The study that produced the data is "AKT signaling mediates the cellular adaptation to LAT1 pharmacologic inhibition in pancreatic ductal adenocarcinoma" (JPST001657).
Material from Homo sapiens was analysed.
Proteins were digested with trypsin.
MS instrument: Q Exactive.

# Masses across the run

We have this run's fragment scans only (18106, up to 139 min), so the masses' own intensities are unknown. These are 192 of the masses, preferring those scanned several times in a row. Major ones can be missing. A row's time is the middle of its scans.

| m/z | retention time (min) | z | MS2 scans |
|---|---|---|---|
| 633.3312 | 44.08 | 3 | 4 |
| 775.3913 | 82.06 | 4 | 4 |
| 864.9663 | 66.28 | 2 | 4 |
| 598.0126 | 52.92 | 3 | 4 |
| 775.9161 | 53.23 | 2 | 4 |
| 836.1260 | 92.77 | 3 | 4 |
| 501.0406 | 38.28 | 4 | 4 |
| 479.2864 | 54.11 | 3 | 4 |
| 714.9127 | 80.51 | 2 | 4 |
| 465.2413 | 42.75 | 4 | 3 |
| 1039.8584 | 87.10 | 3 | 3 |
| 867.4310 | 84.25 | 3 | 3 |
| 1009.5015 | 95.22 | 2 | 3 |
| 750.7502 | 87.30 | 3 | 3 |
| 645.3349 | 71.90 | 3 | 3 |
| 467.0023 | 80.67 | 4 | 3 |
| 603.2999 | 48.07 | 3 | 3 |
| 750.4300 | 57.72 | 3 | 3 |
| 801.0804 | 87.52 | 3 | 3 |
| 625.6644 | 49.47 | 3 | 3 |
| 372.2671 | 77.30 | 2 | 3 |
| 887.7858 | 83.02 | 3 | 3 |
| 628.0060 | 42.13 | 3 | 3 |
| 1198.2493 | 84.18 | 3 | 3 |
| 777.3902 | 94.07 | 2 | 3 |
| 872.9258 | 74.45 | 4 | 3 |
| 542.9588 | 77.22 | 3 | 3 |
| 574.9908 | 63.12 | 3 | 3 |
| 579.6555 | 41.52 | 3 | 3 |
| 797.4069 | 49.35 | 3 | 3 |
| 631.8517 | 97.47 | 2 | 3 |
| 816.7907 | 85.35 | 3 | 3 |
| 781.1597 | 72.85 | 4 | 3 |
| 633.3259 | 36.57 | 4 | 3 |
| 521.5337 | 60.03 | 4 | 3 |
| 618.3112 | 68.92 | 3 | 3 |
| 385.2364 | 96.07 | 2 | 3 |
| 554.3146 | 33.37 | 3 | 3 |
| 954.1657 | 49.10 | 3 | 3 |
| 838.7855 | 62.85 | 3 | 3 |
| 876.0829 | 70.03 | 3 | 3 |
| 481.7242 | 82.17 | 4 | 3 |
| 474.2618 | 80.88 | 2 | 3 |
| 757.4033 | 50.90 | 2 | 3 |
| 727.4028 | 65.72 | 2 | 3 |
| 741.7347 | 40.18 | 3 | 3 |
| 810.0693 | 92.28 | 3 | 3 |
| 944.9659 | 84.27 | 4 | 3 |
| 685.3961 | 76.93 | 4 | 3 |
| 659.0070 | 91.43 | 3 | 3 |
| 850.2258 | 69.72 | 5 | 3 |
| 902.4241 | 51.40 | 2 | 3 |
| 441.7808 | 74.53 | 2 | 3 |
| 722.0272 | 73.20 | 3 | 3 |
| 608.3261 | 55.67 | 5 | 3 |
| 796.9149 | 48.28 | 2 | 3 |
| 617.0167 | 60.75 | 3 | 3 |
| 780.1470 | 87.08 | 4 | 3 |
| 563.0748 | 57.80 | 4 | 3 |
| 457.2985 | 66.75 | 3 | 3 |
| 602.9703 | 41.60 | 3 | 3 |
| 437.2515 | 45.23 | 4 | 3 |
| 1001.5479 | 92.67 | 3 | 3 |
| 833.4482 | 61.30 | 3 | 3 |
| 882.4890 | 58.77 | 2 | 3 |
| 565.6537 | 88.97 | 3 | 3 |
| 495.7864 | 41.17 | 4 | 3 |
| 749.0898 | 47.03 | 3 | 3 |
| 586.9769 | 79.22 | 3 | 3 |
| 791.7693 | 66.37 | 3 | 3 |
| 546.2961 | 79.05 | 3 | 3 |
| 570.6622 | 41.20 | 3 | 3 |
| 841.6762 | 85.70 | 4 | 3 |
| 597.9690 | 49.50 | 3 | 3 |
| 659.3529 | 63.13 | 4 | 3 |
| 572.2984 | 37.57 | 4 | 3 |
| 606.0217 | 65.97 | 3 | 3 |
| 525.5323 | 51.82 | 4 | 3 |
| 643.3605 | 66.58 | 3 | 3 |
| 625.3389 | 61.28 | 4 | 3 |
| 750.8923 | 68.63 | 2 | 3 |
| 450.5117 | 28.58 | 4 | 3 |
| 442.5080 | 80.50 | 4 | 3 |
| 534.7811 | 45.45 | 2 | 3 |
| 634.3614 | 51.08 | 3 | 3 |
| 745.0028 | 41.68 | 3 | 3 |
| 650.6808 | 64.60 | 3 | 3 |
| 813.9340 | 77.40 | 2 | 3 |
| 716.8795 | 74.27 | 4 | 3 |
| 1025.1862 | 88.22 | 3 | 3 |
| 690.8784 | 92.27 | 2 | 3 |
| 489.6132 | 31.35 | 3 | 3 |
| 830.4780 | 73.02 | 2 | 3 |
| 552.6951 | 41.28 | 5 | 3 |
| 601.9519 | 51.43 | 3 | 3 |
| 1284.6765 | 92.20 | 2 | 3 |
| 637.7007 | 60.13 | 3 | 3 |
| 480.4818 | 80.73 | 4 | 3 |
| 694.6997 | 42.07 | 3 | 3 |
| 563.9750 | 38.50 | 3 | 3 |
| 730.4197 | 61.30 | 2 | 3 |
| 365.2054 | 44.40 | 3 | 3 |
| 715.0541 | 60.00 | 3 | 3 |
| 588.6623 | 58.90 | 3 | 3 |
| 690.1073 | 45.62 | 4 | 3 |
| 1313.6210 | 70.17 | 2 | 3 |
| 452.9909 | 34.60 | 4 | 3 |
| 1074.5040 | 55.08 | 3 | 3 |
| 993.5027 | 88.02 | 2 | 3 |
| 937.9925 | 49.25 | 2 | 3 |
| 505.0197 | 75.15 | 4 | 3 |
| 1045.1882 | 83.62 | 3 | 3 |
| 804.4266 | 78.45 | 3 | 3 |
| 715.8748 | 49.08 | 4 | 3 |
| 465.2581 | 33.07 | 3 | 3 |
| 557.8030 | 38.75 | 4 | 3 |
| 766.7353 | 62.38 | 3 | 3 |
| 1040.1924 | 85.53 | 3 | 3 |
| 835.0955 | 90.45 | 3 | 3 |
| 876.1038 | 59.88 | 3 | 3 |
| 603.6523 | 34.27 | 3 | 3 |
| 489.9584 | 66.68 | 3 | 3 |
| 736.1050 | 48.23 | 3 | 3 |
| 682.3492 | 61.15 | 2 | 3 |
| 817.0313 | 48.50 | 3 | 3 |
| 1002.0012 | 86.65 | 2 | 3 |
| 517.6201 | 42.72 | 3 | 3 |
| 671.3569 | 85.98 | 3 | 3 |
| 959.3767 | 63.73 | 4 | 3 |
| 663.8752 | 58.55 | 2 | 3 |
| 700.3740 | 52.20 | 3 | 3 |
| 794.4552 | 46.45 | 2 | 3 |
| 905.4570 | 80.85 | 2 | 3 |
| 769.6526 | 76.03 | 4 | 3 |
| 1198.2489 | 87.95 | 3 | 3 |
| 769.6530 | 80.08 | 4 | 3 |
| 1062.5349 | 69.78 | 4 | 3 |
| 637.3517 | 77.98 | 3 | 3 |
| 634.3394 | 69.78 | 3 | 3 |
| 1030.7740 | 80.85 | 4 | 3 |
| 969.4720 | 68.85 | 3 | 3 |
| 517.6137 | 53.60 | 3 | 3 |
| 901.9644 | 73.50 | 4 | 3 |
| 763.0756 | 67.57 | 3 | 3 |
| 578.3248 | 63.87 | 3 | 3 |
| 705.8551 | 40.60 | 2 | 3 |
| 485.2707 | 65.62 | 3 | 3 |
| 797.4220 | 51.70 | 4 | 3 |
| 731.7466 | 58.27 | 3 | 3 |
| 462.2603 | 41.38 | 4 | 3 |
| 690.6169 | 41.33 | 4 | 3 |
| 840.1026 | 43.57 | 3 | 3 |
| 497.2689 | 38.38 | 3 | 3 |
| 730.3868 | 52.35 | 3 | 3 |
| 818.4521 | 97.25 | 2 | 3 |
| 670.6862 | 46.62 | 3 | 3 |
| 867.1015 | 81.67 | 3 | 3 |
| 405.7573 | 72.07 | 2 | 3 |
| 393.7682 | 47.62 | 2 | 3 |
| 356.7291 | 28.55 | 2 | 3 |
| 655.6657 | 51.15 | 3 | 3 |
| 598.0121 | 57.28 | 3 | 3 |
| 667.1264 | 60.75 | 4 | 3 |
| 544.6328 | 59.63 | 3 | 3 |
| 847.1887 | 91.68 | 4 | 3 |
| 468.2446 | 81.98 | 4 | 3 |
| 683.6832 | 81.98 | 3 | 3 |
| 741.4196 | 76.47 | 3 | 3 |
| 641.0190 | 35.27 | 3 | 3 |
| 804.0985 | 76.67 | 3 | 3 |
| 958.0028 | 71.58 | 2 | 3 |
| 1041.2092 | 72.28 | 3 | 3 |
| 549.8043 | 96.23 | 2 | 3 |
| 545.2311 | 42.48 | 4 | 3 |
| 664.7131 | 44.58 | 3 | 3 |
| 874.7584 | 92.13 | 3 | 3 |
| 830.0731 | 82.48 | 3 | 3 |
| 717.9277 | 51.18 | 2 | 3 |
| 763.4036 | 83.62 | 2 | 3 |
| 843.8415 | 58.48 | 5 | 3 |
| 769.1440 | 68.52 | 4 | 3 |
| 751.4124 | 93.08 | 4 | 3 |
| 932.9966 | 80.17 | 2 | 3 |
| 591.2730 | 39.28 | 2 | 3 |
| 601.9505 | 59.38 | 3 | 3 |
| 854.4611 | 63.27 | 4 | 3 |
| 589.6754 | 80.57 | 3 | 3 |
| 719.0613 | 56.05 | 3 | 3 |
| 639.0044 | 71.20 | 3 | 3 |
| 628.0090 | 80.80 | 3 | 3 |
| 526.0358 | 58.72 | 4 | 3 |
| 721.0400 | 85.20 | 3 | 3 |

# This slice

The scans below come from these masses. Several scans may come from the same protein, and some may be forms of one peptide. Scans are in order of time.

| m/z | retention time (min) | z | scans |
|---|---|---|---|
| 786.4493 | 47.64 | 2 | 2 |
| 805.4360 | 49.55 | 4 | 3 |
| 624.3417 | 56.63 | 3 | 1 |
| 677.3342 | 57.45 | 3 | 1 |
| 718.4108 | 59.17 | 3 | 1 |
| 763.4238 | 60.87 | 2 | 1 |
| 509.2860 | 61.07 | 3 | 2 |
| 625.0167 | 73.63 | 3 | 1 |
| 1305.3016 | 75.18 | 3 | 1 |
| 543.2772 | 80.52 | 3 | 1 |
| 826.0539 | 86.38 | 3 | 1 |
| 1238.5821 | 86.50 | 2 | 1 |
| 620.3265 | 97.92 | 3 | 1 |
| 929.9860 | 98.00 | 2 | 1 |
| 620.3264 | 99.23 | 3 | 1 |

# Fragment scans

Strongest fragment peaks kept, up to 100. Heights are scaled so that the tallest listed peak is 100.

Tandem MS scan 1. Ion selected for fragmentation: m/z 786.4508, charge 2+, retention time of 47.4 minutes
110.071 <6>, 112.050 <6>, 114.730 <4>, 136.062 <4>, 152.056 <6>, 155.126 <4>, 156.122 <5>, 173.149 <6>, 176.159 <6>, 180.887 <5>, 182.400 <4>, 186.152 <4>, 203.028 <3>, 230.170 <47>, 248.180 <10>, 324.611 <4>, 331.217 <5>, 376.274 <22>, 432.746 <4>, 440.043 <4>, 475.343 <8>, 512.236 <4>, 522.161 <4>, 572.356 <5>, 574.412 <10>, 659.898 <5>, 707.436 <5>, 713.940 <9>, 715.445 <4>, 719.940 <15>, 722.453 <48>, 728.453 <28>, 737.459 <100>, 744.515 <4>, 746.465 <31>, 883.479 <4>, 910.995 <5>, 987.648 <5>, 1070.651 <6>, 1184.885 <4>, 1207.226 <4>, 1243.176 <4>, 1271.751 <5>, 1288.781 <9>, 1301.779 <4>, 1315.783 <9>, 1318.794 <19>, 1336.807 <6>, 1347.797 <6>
ID: [+229.1629]-TSS[+79.9663]SRAVVVK[+229.1629] - about even, 60%; or [+229.1629]-TS[+79.9663]SSRAVVVK[+229.1629] - less likely, 35%
Positional isomers that this scan does not fully resolve.
Assigned peaks for the first candidate:
m/z 376.274: y1
m/z 475.343: y2
m/z 574.412: y3
m/z 744.515: y5
m/z 987.648: y7
m/z 331.217: b1
m/z 572.356: y9-H3PO4^2
m/z 737.459: prec-H3PO4^2
m/z 230.170: cleaved tag

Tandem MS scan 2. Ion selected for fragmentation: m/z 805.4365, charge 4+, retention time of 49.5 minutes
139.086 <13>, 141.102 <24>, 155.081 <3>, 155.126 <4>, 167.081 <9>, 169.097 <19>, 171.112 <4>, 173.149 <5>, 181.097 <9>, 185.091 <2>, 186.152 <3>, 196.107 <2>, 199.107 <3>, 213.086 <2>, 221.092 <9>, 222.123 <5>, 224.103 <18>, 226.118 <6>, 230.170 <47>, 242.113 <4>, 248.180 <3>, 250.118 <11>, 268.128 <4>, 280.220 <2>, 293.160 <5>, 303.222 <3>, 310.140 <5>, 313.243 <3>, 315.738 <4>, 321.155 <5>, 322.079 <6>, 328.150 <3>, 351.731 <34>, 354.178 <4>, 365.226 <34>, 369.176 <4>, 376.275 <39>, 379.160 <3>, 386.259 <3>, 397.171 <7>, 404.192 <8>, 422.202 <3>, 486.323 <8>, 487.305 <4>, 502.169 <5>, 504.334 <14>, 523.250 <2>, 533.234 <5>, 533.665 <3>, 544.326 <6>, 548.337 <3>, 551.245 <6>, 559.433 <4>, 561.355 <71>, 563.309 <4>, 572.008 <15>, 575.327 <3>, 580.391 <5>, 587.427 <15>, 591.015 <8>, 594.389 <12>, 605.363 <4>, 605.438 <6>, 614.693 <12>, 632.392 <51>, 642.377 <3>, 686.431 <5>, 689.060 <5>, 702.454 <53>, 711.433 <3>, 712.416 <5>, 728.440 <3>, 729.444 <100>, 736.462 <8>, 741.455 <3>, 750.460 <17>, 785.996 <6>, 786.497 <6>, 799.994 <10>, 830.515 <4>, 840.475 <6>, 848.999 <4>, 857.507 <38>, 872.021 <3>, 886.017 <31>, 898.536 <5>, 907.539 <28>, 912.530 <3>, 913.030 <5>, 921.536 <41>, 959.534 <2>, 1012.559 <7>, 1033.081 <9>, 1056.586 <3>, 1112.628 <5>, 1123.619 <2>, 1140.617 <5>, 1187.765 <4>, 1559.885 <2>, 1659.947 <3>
ID: [+229.1629]-K[+229.1629]N[+0.9840]QK[+229.1629]PS[+79.9663]QVNGAPGSPTEPAGQK[+229.1629] isolated at M+1 - highly likely, 90%
Assigned peaks:
m/z 376.275: y1
m/z 504.334: y2
m/z 561.355: y3
m/z 632.392: y4
m/z 729.444: y5
m/z 365.226: y5^2
m/z 959.534: y7
m/z 1056.586: y8
m/z 587.427: b1
m/z 702.454: b2
m/z 351.731: b2^2
m/z 830.515: b3
m/z 1187.765: b4
m/z 594.389: b4^2
m/z 486.323: y2-H2O
m/z 487.305: y2-NH3
m/z 544.326: y3-NH3
m/z 712.416: y5-NH3
m/z 840.475: y6-H2O
m/z 563.309: y9-H2O^2
m/z 741.455: b7-H3PO4^2
m/z 559.433: a1
m/z 141.102: internal AP-CO
m/z 155.081: internal PG
m/z 167.081: internal SP-H2O
m/z 169.097: internal AP
m/z 171.112: internal PT-CO
m/z 181.097: internal PT-H2O
m/z 185.091: internal SP
m/z 199.107: internal PT
m/z 224.103: internal PGS-H2O
m/z 226.118: internal GAP
m/z 242.113: internal PGS
m/z 310.140: internal PTE-H2O
m/z 328.150: internal PTE
m/z 354.178: internal PAGQ
m/z 230.170: cleaved tag

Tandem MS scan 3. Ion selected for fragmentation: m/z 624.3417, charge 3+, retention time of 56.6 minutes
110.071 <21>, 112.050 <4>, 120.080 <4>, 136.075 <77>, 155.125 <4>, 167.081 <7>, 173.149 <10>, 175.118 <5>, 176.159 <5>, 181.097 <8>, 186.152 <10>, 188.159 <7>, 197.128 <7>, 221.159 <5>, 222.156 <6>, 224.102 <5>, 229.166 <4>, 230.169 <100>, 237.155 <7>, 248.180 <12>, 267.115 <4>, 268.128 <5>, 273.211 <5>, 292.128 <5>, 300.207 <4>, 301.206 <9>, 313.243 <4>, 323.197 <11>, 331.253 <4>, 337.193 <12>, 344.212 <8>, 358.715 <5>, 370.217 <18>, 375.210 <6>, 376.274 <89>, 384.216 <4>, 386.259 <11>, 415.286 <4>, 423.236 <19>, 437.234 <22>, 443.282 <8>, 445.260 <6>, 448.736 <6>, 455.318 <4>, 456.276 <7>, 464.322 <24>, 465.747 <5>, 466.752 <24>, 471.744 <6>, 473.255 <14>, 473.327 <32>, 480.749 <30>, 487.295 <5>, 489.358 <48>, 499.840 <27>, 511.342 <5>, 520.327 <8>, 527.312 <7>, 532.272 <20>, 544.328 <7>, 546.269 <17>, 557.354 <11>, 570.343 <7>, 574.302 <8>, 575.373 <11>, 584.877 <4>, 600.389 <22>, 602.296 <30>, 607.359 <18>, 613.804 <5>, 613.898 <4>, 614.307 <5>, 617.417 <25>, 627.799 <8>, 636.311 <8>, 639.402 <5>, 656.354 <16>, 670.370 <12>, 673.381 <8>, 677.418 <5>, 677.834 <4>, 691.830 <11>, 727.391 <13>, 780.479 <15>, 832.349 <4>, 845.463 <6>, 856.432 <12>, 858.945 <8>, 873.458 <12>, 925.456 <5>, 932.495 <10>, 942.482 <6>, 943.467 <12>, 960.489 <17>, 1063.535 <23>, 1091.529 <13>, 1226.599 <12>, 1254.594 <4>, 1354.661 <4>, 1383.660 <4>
ID: [+229.1629]-SRAEAESMYQIK[+229.1629] - almost certain, 99%
Assigned peaks:
m/z 376.274: y1
m/z 489.358: y2
m/z 617.417: y3
m/z 780.479: y4
m/z 237.155: b2^2
m/z 673.381: b4
m/z 337.193: b4^2
m/z 873.458: b6
m/z 437.234: b6^2
m/z 960.489: b7
m/z 480.749: b7^2
m/z 1091.529: b8
m/z 546.269: b8^2
m/z 1254.594: b9
m/z 627.799: b9^2
m/z 691.830: b10^2
m/z 600.389: y3-NH3
m/z 456.276: b2-NH3
m/z 527.312: b3-NH3
m/z 656.354: b4-NH3
m/z 727.391: b5-NH3
m/z 856.432: b6-NH3
m/z 942.482: b7-H2O
m/z 943.467: b7-NH3
m/z 471.744: b7-H2O^2
m/z 845.463: a6
m/z 932.495: a7
m/z 1063.535: a8
m/z 1226.599: a9
m/z 292.128: internal YQ
m/z 136.075: Y immonium
m/z 230.169: cleaved tag

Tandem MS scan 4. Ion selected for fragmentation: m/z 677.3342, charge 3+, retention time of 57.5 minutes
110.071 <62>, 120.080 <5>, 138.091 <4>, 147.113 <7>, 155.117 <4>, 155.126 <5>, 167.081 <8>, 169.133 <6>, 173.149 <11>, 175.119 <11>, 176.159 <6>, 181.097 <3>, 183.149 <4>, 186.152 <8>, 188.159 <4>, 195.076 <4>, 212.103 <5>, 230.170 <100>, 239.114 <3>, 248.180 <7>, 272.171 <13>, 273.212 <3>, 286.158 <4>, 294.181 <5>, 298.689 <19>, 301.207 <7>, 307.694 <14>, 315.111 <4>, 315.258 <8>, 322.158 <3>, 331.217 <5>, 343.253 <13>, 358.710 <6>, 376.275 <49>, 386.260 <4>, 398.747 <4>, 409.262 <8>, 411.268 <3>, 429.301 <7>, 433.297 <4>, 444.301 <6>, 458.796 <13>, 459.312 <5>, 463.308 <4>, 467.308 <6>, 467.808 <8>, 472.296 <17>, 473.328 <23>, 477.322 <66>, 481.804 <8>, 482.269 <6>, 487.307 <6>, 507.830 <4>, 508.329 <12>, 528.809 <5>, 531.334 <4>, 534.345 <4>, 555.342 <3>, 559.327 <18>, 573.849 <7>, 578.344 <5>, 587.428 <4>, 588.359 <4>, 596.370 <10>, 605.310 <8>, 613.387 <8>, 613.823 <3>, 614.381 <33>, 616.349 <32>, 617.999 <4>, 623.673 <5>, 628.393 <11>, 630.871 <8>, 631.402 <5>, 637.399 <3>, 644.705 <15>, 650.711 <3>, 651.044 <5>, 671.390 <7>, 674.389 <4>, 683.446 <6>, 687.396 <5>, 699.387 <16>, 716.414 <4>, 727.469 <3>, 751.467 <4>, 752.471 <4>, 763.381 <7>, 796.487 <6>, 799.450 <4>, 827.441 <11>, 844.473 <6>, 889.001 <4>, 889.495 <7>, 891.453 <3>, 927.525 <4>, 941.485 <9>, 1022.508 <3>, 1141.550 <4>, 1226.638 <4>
ID: [+229.1629]-LESGM[+15.9949]QNMS[+79.9663]IHTK[+229.1629] - almost certain, 99%
Assigned peaks:
m/z 376.275: y1
m/z 477.322: y2
m/z 614.381: y3
m/z 307.694: y3^2
m/z 727.469: y4
m/z 343.253: b1
m/z 472.296: b2
m/z 559.327: b3
m/z 616.349: b4
m/z 763.381: b5
m/z 459.312: y2-H2O
m/z 596.370: y3-H2O
m/z 298.689: y3-H2O^2
m/z 796.487: y5-H3PO4
m/z 398.747: y5-H3PO4^2
m/z 927.525: y6-H3PO4
m/z 699.387: b5-CH4SO
m/z 827.441: b6-CH4SO
m/z 941.485: b7-CH4SO
m/z 315.258: a1
m/z 444.301: a2
m/z 531.334: a3
m/z 110.071: H immonium
m/z 230.170: cleaved tag

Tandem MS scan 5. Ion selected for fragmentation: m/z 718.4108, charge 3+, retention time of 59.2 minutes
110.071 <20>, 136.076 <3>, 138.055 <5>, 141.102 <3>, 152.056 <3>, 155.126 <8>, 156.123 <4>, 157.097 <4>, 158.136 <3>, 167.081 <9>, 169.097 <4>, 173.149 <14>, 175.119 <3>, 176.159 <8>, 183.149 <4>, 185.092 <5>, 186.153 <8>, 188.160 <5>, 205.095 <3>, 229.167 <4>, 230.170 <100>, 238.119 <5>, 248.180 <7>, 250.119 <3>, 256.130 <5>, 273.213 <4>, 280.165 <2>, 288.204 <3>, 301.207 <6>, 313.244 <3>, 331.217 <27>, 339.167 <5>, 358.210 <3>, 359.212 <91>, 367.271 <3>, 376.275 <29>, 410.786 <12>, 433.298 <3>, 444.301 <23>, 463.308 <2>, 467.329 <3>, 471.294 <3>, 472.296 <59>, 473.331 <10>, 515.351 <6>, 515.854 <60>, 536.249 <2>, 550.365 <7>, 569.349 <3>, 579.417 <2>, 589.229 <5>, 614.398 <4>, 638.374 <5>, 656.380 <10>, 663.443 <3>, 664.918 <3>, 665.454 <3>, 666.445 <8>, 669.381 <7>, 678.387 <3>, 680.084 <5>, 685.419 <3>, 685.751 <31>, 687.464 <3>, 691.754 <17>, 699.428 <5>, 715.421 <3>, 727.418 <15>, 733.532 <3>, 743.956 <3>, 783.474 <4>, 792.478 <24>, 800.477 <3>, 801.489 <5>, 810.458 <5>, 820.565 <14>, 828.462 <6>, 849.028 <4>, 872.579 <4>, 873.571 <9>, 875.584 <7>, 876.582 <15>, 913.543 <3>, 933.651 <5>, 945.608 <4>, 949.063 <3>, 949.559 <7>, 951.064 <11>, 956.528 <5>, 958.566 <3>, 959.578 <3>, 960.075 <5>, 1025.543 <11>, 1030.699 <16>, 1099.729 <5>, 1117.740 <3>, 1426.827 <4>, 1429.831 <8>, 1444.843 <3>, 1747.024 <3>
ID: [+229.1629]-EIPSATQS[+79.9663]PISK[+229.1629]K[+229.1629] - almost certain, 99%
Assigned peaks:
m/z 376.275: y1
m/z 733.532: y2
m/z 367.271: y2^2
m/z 820.565: y3
m/z 410.786: y3^2
m/z 933.651: y4
m/z 467.329: y4^2
m/z 1030.699: y5
m/z 515.854: y5^2
m/z 359.212: b1
m/z 472.296: b2
m/z 569.349: b3
m/z 656.380: b4
m/z 727.418: b5
m/z 828.462: b6
m/z 956.528: b7
m/z 1099.729: y6-H3PO4
m/z 550.365: y6-H3PO4^2
m/z 614.398: y7-H3PO4^2
m/z 664.918: y8-H3PO4^2
m/z 743.956: y10-H3PO4^2
m/z 792.478: y11-H3PO4^2
m/z 849.028: y12-H3PO4^2
m/z 638.374: b4-H2O
m/z 810.458: b6-H2O
m/z 1025.543: b8-H3PO4
m/z 331.217: a1
m/z 444.301: a2
m/z 699.428: a5
m/z 685.751: prec-H3PO4^3
m/z 157.097: internal PS-CO
m/z 167.081: internal PS-H2O
m/z 185.092: internal PS
m/z 238.119: internal PSA-H2O
m/z 256.130: internal PSA
m/z 230.170: cleaved tag

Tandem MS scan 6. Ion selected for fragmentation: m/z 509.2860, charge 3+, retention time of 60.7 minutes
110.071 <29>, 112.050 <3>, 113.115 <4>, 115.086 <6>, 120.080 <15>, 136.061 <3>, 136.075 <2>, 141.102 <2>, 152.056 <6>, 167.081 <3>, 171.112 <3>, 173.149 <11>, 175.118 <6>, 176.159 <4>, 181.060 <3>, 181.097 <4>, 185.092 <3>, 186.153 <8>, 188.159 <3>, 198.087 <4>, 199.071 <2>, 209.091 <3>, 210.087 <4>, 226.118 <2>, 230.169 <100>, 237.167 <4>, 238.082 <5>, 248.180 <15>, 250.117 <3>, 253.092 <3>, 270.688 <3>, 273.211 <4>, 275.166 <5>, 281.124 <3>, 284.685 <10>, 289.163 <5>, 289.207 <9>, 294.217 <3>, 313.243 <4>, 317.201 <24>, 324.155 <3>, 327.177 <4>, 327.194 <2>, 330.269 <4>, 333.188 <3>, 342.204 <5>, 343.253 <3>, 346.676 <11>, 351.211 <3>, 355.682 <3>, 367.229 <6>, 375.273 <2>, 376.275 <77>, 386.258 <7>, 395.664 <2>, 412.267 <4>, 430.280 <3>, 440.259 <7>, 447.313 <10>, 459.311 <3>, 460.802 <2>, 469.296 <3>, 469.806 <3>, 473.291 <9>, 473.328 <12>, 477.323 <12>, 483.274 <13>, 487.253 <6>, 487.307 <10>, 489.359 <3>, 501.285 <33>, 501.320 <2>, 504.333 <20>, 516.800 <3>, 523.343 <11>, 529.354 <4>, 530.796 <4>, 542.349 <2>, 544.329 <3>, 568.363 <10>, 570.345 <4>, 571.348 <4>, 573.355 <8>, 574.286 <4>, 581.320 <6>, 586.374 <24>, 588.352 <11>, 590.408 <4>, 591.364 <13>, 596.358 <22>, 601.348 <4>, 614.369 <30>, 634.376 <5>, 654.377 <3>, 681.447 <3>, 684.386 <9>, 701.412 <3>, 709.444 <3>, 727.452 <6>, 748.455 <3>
ID: [+229.1629]-SPSLLQS[+79.9663]GAK[+229.1629] - almost certain, 99%
Assigned peaks:
m/z 376.275: y1
m/z 447.313: y2
m/z 504.333: y3
m/z 317.201: b1
m/z 501.285: b3
m/z 614.369: b4
m/z 727.452: b5
m/z 487.307: y3-NH3
m/z 573.355: y4-H3PO4
m/z 701.412: y5-H3PO4
m/z 351.211: y5-H3PO4^2
m/z 483.274: b3-H2O
m/z 596.358: b4-H2O
m/z 709.444: b5-H2O
m/z 289.207: a1
m/z 386.258: a2
m/z 473.291: a3
m/z 586.374: a4
m/z 230.169: cleaved tag

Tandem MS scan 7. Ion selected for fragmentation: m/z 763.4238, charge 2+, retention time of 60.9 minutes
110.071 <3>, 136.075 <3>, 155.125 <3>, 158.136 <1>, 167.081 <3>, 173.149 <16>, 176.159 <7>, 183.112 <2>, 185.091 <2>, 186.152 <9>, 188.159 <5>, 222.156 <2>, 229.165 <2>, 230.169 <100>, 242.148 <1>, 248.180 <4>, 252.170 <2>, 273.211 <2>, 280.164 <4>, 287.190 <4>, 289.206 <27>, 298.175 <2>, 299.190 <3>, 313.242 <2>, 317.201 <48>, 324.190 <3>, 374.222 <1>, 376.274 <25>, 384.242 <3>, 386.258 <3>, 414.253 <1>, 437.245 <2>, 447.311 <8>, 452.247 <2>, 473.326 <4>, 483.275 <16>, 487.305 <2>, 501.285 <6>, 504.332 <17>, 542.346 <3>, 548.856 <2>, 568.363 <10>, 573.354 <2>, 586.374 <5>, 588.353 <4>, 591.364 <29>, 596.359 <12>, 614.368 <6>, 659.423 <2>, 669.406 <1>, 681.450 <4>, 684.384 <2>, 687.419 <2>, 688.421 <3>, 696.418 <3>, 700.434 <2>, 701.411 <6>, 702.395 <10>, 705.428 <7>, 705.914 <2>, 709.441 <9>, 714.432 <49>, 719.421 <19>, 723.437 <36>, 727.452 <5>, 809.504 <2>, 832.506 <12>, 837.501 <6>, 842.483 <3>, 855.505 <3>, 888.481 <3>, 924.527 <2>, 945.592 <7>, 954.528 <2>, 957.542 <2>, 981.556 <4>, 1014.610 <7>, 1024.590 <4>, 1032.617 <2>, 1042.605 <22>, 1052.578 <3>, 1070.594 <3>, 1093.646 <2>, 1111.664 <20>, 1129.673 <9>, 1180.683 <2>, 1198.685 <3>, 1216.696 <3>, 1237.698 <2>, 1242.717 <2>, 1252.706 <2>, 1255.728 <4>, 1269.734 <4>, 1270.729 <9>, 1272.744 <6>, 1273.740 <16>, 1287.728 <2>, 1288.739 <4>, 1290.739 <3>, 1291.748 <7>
The same neutral mass as scan 6, at another charge and at about the same time. A modification may sit on another residue here, which would move the fragments between the two sites. Shared peaks include that scan's b1, y1, y2 and y3.
ID: [+229.1629]-SPS[+79.9663]LLQSGAK[+229.1629] - almost certain, 98%
Assigned peaks:
m/z 376.274: y1
m/z 447.311: y2
m/z 504.332: y3
m/z 591.364: y4
m/z 719.421: y5
m/z 832.506: y6
m/z 945.592: y7
m/z 317.201: b1
m/z 414.253: b2
m/z 487.305: y3-NH3
m/z 573.354: y4-H2O
m/z 701.411: y5-H2O
m/z 702.395: y5-NH3
m/z 1014.610: y8-H3PO4
m/z 1111.664: y9-H3PO4
m/z 483.275: b3-H3PO4
m/z 596.359: b4-H3PO4
m/z 709.441: b5-H3PO4
m/z 837.501: b6-H3PO4
m/z 924.527: b7-H3PO4
m/z 981.556: b8-H3PO4
m/z 289.206: a1
m/z 386.258: a2
m/z 714.432: prec-H3PO4^2
m/z 242.148: internal LQ
m/z 230.169: cleaved tag

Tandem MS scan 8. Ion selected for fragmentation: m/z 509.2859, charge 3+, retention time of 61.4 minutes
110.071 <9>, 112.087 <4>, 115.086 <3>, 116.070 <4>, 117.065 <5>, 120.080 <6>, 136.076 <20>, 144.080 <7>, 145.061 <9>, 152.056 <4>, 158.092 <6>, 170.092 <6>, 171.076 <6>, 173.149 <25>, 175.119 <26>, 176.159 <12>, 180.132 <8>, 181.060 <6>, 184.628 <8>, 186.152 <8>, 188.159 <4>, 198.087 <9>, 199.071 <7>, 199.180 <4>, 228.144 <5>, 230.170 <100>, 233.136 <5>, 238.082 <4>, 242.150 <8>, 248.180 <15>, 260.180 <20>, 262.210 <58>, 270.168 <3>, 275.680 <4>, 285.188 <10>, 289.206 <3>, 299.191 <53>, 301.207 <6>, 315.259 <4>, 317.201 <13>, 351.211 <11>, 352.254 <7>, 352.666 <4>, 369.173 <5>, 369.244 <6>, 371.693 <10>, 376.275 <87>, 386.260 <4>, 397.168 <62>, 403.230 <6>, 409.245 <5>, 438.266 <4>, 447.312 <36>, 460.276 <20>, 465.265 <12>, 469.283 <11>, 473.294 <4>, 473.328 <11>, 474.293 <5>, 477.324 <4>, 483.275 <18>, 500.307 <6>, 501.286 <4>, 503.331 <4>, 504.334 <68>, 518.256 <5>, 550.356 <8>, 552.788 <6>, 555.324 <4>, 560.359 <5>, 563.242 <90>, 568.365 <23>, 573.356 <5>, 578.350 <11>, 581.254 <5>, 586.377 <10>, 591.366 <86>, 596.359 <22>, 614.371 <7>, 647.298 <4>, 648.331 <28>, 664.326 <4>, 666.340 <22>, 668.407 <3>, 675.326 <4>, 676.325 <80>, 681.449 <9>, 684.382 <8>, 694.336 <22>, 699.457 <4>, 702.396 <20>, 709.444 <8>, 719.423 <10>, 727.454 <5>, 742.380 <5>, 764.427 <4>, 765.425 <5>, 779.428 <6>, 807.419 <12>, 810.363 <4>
Same precursor as scan 6. A modification may sit on another residue here, which would move the fragments between the two sites. Recurring here: that scan's y1, y2 and y3.
ID: [+229.1629]-S[+79.9663]PSLLQSGAK[+229.1629] - almost certain, 99%
Assigned peaks:
m/z 376.275: y1
m/z 447.312: y2
m/z 504.334: y3
m/z 591.366: y4
m/z 719.423: y5
m/z 397.168: b1
m/z 581.254: b3
m/z 694.336: b4
m/z 807.419: b5
m/z 573.356: y4-H2O
m/z 702.396: y5-NH3
m/z 351.211: y5-H2O^2
m/z 483.275: b3-H3PO4
m/z 563.242: b3-H2O
m/z 596.359: b4-H3PO4
m/z 676.325: b4-H2O
m/z 709.444: b5-H3PO4
m/z 369.173: a1
m/z 666.340: a4
m/z 779.428: a5
m/z 117.065: internal SG-CO
m/z 145.061: internal SG
m/z 242.150: internal LQ
m/z 230.170: cleaved tag

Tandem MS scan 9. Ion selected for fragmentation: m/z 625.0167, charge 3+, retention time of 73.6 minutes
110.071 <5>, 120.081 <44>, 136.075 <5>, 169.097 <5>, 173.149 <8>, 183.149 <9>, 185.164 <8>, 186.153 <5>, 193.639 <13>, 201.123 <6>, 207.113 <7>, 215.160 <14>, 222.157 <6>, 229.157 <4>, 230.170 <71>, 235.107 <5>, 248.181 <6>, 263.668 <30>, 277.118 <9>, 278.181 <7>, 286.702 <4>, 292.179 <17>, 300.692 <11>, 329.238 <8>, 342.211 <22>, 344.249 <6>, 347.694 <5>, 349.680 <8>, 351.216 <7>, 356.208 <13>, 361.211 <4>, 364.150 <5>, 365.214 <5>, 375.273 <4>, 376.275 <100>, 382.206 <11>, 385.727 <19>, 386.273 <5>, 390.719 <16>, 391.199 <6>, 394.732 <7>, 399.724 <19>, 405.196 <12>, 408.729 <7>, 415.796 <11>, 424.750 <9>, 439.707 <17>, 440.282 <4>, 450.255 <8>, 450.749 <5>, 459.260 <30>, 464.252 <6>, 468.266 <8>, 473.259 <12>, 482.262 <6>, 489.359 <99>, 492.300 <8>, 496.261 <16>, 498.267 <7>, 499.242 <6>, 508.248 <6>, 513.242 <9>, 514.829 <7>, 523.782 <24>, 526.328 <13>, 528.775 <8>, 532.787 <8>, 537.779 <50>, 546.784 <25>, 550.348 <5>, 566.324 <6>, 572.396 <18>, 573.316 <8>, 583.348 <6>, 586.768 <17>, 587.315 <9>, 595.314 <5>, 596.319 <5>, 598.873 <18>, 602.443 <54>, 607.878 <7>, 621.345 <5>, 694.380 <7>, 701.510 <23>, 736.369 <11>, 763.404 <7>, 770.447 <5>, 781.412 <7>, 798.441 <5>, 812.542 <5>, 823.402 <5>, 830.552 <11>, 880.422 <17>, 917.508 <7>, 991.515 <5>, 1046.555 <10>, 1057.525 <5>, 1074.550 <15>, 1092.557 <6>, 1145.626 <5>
ID: [+229.1629]-RAS[+79.9663]GQSFEVILK[+229.1629] - almost certain, 99%
Assigned peaks:
m/z 376.275: y1
m/z 489.359: y2
m/z 602.443: y3
m/z 701.510: y4
m/z 830.552: y5
m/z 386.273: b1
m/z 193.639: b1^2
m/z 229.157: b2^2
m/z 405.196: b5^2
m/z 586.768: b8^2
m/z 812.542: y5-H2O
m/z 440.282: b2-NH3
m/z 526.328: b3-H3PO4
m/z 263.668: b3-H3PO4^2
m/z 583.348: b4-H3PO4
m/z 292.179: b4-H3PO4^2
m/z 356.208: b5-H3PO4^2
m/z 798.441: b6-H3PO4
m/z 399.724: b6-H3PO4^2
m/z 439.707: b6-H2O^2
m/z 473.259: b7-H3PO4^2
m/z 513.242: b7-H2O^2
m/z 1074.550: b8-H3PO4
m/z 537.779: b8-H3PO4^2
m/z 587.315: b9-H3PO4^2
m/z 207.113: internal SF-CO
m/z 235.107: internal SF
m/z 277.118: internal FE
m/z 364.150: internal SFE
m/z 120.081: F immonium
m/z 230.170: cleaved tag

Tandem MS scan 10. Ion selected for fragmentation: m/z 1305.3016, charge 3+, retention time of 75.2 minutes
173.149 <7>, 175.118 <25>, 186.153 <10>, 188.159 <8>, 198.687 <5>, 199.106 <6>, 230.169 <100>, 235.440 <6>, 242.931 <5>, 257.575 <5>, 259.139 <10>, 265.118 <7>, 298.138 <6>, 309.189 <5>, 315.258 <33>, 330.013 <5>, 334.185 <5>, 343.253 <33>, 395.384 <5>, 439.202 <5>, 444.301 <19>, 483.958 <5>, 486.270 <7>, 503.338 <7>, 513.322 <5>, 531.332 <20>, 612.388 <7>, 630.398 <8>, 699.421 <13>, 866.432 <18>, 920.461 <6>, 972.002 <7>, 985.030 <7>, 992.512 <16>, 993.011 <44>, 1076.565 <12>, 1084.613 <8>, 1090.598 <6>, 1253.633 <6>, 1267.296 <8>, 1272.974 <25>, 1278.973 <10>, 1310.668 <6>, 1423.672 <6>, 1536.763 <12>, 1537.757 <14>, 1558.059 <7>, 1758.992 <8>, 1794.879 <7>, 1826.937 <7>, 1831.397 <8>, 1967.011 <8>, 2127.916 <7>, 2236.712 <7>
ID: [+229.1629]-ITSVS[+79.9663]TGNLC[+57.0215]TEEQTPPPRPEAYPIPTQTYTR - more likely than not, 70%; or [+229.1629]-ITSVST[+79.9663]GNLC[+57.0215]TEEQTPPPRPEAYPIPTQTYTR - less likely, 15%
Positional isomers that this scan does not fully resolve.
Assigned peaks for the first candidate:
m/z 175.118: y1
m/z 866.432: y7
m/z 1076.565: y9
m/z 1310.668: y11
m/z 1536.763: y13
m/z 992.512: y17^2
m/z 343.253: b1
m/z 444.301: b2
m/z 531.332: b3
m/z 630.398: b4
m/z 259.139: y2-NH3
m/z 513.322: b3-H2O
m/z 612.388: b4-H2O
m/z 699.421: b5-H3PO4
m/z 1084.613: b9-H3PO4
m/z 315.258: a1
m/z 503.338: a3
m/z 199.106: internal TP
m/z 265.118: internal TY
m/z 298.138: internal PEA
m/z 230.169: cleaved tag
m/z 1537.757: y13 13C

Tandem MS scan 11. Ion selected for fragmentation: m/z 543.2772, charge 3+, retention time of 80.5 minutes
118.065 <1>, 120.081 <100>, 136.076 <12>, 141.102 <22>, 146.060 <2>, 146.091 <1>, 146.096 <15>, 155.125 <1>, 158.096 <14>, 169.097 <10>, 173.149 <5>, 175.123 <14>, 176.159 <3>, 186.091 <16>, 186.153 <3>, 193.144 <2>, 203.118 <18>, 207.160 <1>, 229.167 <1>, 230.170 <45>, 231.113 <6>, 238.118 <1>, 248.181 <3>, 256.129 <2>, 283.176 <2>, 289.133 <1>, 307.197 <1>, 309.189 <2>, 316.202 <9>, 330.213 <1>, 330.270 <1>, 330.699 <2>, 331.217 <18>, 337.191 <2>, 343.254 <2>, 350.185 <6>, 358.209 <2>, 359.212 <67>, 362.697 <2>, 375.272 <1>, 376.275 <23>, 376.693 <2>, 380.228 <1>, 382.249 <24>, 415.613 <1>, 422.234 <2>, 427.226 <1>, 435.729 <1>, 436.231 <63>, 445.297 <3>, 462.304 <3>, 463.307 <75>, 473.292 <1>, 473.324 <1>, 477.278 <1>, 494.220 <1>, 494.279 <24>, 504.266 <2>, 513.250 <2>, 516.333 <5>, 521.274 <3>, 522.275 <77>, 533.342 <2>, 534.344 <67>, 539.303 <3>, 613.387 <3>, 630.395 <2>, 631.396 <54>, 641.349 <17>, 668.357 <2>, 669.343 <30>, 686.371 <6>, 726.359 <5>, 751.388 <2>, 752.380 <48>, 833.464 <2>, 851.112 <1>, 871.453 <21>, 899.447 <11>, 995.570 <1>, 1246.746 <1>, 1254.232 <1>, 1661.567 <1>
ID: [+229.1629]-EYFT[+79.9663]FPASK[+229.1629] - almost certain, 99%
Assigned peaks:
m/z 376.275: y1
m/z 463.307: y2
m/z 534.344: y3
m/z 631.396: y4
m/z 316.202: y4^2
m/z 359.212: b1
m/z 522.275: b2
m/z 669.343: b3
m/z 445.297: y2-H2O
m/z 516.333: y3-H2O
m/z 613.387: y4-H2O
m/z 307.197: y4-H2O^2
m/z 504.266: b2-H2O
m/z 752.380: b4-H3PO4
m/z 899.447: b5-H3PO4
m/z 331.217: a1
m/z 494.279: a2
m/z 641.349: a3
m/z 141.102: internal PA-CO
m/z 169.097: internal PA
m/z 238.118: internal PAS-H2O
m/z 256.129: internal PAS
m/z 120.081: F immonium
m/z 136.076: Y immonium
m/z 230.170: cleaved tag

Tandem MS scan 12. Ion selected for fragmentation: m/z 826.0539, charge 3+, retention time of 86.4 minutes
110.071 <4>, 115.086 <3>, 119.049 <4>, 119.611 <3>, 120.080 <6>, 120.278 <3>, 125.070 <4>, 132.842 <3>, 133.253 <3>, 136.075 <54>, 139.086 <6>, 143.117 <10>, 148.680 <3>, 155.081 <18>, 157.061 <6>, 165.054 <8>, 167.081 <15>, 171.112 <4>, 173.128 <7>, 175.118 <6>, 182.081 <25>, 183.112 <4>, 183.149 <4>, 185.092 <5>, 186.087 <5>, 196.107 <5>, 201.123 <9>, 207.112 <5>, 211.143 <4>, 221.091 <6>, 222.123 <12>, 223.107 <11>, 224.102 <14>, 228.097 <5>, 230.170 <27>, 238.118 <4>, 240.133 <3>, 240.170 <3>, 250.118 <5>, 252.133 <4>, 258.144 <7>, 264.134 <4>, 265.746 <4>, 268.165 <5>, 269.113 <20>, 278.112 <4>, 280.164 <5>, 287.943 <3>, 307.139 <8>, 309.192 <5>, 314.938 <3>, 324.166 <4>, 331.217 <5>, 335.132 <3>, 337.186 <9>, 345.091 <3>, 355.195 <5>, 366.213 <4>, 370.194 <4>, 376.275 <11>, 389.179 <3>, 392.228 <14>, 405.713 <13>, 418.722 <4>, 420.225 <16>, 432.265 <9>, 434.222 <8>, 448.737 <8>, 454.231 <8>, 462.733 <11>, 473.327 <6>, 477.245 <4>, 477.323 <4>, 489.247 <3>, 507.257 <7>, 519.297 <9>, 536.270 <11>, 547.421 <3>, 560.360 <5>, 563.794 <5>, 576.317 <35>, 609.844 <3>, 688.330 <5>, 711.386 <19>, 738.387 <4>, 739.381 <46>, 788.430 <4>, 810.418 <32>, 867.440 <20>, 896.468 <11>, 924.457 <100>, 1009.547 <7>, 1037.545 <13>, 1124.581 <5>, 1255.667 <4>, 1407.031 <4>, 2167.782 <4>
ID: [+229.1629]-TTSGYAGGLSSAYGGLTS[+79.9663]PGLSY - more likely than not, 65%; or [+229.1629]-TTSGYAGGLSSAYGGLT[+79.9663]SPGLSY - less likely, 15%; or [+229.1629]-TTSGYAGGLSS[+79.9663]AYGGLTSPGLSY - less likely, 10%; or [+229.1629]-TTSGYAGGLSSAY[+79.9663]GGLTSPGLSY - less likely, 10%
Positional isomers that this scan does not fully resolve.
Assigned peaks for the first candidate:
m/z 182.081: y1
m/z 269.113: y2
m/z 536.270: y5
m/z 331.217: b1
m/z 432.265: b2
m/z 519.297: b3
m/z 576.317: b4
m/z 739.381: b5
m/z 810.418: b6
m/z 867.440: b7
m/z 924.457: b8
m/z 1037.545: b9
m/z 1124.581: b10
m/z 711.386: a5
m/z 896.468: a8
m/z 1009.547: a9
m/z 143.117: internal GL-CO
m/z 155.081: internal PG
m/z 171.112: internal GL
m/z 173.128: internal LS-CO
m/z 183.112: internal LS-H2O
m/z 186.087: internal AGG
m/z 201.123: internal LS
m/z 221.091: internal GY
m/z 240.133: internal GLS-H2O
m/z 258.144: internal GLS
m/z 268.165: internal PGL
m/z 278.112: internal YGG
m/z 355.195: internal PGLS
m/z 136.075: Y immonium
m/z 230.170: cleaved tag

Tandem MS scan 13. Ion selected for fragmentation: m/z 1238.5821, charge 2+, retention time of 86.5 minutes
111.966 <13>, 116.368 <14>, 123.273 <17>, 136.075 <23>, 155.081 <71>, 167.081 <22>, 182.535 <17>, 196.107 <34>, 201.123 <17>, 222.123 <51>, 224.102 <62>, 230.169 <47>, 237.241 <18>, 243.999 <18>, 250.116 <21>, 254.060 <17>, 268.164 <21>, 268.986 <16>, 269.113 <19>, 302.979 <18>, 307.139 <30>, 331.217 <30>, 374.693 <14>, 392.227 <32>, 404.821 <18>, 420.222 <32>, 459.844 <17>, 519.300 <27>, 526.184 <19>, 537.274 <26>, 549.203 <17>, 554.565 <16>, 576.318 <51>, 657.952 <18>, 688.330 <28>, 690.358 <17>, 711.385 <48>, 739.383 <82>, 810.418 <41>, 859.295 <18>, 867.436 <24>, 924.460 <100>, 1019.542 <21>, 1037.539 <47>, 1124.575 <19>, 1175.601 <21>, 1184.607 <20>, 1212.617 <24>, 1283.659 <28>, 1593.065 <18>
ID: [+229.1629]-TTSGYAGGLSSAYGGLTS[+79.9663]PGLSY - about even, 40%; or [+229.1629]-TTSGYAGGLSSAYGGLTSPGLSY[+79.9663] - less likely, 30%; or [+229.1629]-TTSGYAGGLSS[+79.9663]AYGGLTSPGLSY - less likely, 10%; or [+229.1629]-TTSGYAGGLSSAYGGLT[+79.9663]SPGLSY - less likely, 5%
Positional isomers that this scan does not fully resolve.
Assigned peaks for the first candidate:
m/z 269.113: y2
m/z 331.217: b1
m/z 519.300: b3
m/z 576.318: b4
m/z 739.383: b5
m/z 810.418: b6
m/z 867.436: b7
m/z 924.460: b8
m/z 1037.539: b9
m/z 1124.575: b10
m/z 1019.542: b9-H2O
m/z 711.385: a5
m/z 268.164: internal PGL
m/z 136.075: Y immonium
m/z 230.169: cleaved tag

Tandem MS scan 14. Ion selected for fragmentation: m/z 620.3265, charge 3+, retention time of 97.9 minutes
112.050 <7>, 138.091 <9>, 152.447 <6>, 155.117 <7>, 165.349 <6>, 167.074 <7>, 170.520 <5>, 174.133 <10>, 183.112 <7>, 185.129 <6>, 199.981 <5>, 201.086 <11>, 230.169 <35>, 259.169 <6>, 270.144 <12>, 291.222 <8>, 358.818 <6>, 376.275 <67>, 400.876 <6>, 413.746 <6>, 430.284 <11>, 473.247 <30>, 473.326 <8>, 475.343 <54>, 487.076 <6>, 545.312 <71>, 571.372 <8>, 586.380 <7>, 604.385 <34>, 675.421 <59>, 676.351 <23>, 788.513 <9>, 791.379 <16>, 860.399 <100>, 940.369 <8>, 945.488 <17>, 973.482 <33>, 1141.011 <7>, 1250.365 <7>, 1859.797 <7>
ID: [+229.1629]-SLDMDS[+79.9663]IIAEVK[+229.1629] - almost certain, 99%
Assigned peaks:
m/z 376.275: y1
m/z 475.343: y2
m/z 604.385: y3
m/z 675.421: y4
m/z 788.513: y5
m/z 430.284: b2
m/z 545.312: b3
m/z 676.351: b4
m/z 791.379: b5
m/z 586.380: y3-H2O
m/z 860.399: b6-H3PO4
m/z 940.369: b6-H2O
m/z 973.482: b7-H3PO4
m/z 185.129: internal IA
m/z 201.086: internal AE
m/z 230.169: cleaved tag

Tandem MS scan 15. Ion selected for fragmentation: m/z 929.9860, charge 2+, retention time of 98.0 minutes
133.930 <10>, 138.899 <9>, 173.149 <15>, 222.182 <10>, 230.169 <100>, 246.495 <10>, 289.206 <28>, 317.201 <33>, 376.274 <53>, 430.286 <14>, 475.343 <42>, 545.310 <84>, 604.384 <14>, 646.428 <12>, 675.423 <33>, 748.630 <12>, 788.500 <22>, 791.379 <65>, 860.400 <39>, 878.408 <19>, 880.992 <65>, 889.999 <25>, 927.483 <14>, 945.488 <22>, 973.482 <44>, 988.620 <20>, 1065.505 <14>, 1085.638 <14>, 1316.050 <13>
Same neutral mass as scan 14, at another charge and at about the same time. Shared peaks include that scan's b2, b3, b5, y1, y2, y3, y4 and y5.
ID: [+229.1629]-SLDMDS[+79.9663]IIAEVK[+229.1629] - almost certain, 99%
Assigned peaks:
m/z 376.274: y1
m/z 475.343: y2
m/z 604.384: y3
m/z 675.423: y4
m/z 788.500: y5
m/z 317.201: b1
m/z 430.286: b2
m/z 545.310: b3
m/z 791.379: b5
m/z 1085.638: y8-H3PO4
m/z 860.400: b6-H3PO4
m/z 973.482: b7-H3PO4
m/z 289.206: a1
m/z 880.992: prec-H3PO4^2
m/z 230.169: cleaved tag

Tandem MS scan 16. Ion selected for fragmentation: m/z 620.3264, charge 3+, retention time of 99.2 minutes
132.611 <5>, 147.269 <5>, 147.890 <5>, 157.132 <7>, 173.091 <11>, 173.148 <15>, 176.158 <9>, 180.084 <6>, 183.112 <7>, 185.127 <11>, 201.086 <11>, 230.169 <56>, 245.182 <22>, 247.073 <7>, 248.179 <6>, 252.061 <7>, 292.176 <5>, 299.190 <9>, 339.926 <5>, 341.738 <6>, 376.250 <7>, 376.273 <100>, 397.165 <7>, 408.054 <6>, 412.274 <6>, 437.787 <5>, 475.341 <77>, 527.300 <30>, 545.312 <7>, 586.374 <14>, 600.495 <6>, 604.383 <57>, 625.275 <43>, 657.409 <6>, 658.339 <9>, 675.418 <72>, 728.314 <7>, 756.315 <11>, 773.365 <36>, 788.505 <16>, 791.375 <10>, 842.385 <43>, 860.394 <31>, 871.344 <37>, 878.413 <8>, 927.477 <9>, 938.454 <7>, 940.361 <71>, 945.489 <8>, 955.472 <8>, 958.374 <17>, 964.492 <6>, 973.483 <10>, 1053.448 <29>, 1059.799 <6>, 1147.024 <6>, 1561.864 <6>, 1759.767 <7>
The same neutral mass as scan 15, at another charge. A modification may sit on another residue here, which would move the fragments between the two sites. Shared peaks include that scan's y1, y2, y3, y4 and y5.
ID: [+229.1629]-S[+79.9663]LDMDSIIAEVK[+229.1629] - almost certain, 99%
Assigned peaks:
m/z 376.273: y1
m/z 475.341: y2
m/z 604.383: y3
m/z 675.418: y4
m/z 788.505: y5
m/z 397.165: b1
m/z 625.275: b3
m/z 756.315: b4
m/z 871.344: b5
m/z 958.374: b6
m/z 586.374: y3-H2O
m/z 657.409: y4-H2O
m/z 412.274: b2-H3PO4
m/z 527.300: b3-H3PO4
m/z 658.339: b4-H3PO4
m/z 773.365: b5-H3PO4
m/z 860.394: b6-H3PO4
m/z 940.361: b6-H2O
m/z 973.483: b7-H3PO4
m/z 1053.448: b7-H2O
m/z 157.132: internal IA-CO
m/z 173.091: internal AE-CO
m/z 185.127: internal IA
m/z 201.086: internal AE
m/z 247.073: internal DM
m/z 230.169: cleaved tag

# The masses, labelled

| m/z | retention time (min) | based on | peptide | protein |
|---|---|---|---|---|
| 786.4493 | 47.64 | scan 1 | [+229.1629]-TSS[+79.9663]SRAVVVK[+229.1629] (site uncertain) | KRT8 (or a close relative) |
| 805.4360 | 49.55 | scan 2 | [+229.1629]-K[+229.1629]N[+0.9840]QK[+229.1629]PS[+79.9663]QVNGAPGSPTEPAGQK[+229.1629] isolated at M+1 | MYBBP1A |
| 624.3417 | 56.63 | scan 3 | [+229.1629]-SRAEAESMYQIK[+229.1629] | KRT8 (or a close relative) |
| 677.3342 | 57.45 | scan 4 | [+229.1629]-LESGM[+15.9949]QNMS[+79.9663]IHTK[+229.1629] | KRT8 (or a close relative) |
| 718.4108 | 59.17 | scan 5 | [+229.1629]-EIPSATQS[+79.9663]PISK[+229.1629]K[+229.1629] | MYBBP1A |
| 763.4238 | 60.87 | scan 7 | [+229.1629]-SPS[+79.9663]LLQSGAK[+229.1629] | MYBBP1A |
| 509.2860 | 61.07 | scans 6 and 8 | [+229.1629]-SPSLLQS[+79.9663]GAK[+229.1629] | MYBBP1A |
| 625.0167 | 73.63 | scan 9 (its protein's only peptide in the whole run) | [+229.1629]-RAS[+79.9663]GQSFEVILK[+229.1629] | STMN3 (rests on one peptide) |
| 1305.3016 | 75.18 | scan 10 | [+229.1629]-ITSVS[+79.9663]TGNLC[+57.0215]TEEQTPPPRPEAYPIPTQTYTR (site uncertain) | AFDN |
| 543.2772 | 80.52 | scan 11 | [+229.1629]-EYFT[+79.9663]FPASK[+229.1629] | AFDN |
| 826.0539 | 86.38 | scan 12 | [+229.1629]-TTSGYAGGLSSAYGGLTS[+79.9663]PGLSY (site uncertain) | KRT8 (or a close relative) |
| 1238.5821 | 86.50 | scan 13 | [+229.1629]-TTSGYAGGLSSAYGGLTS[+79.9663]PGLSY (site uncertain) | KRT8 (or a close relative) |
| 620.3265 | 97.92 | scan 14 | [+229.1629]-SLDMDS[+79.9663]IIAEVK[+229.1629] | KRT8 (or a close relative) |
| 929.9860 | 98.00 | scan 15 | [+229.1629]-SLDMDS[+79.9663]IIAEVK[+229.1629] | KRT8 (or a close relative) |
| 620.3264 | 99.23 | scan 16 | [+229.1629]-S[+79.9663]LDMDSIIAEVK[+229.1629] | KRT8 (or a close relative) |

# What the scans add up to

- Scans 1, 3, 4, 12, 13, 14, 15 and 16: 5 peptides of Keratin, type II cytoskeletal 8 (KRT8, P05787). These scans cover residues 253-264, 274-285, 402-437 and 455-464 of its 483 residues.
- Scans 2, 5, 6, 7 and 8: 3 peptides of Myb-binding protein 1A (MYBBP1A, Q9BQG0). These scans cover residues 1156-1168, 1254-1275 and 1308-1317 of its 1328 residues.
- Scans 10 and 11: 2 peptides of Afadin (AFDN, P55196). These scans cover residues 1197-1237 of its 1824 residues.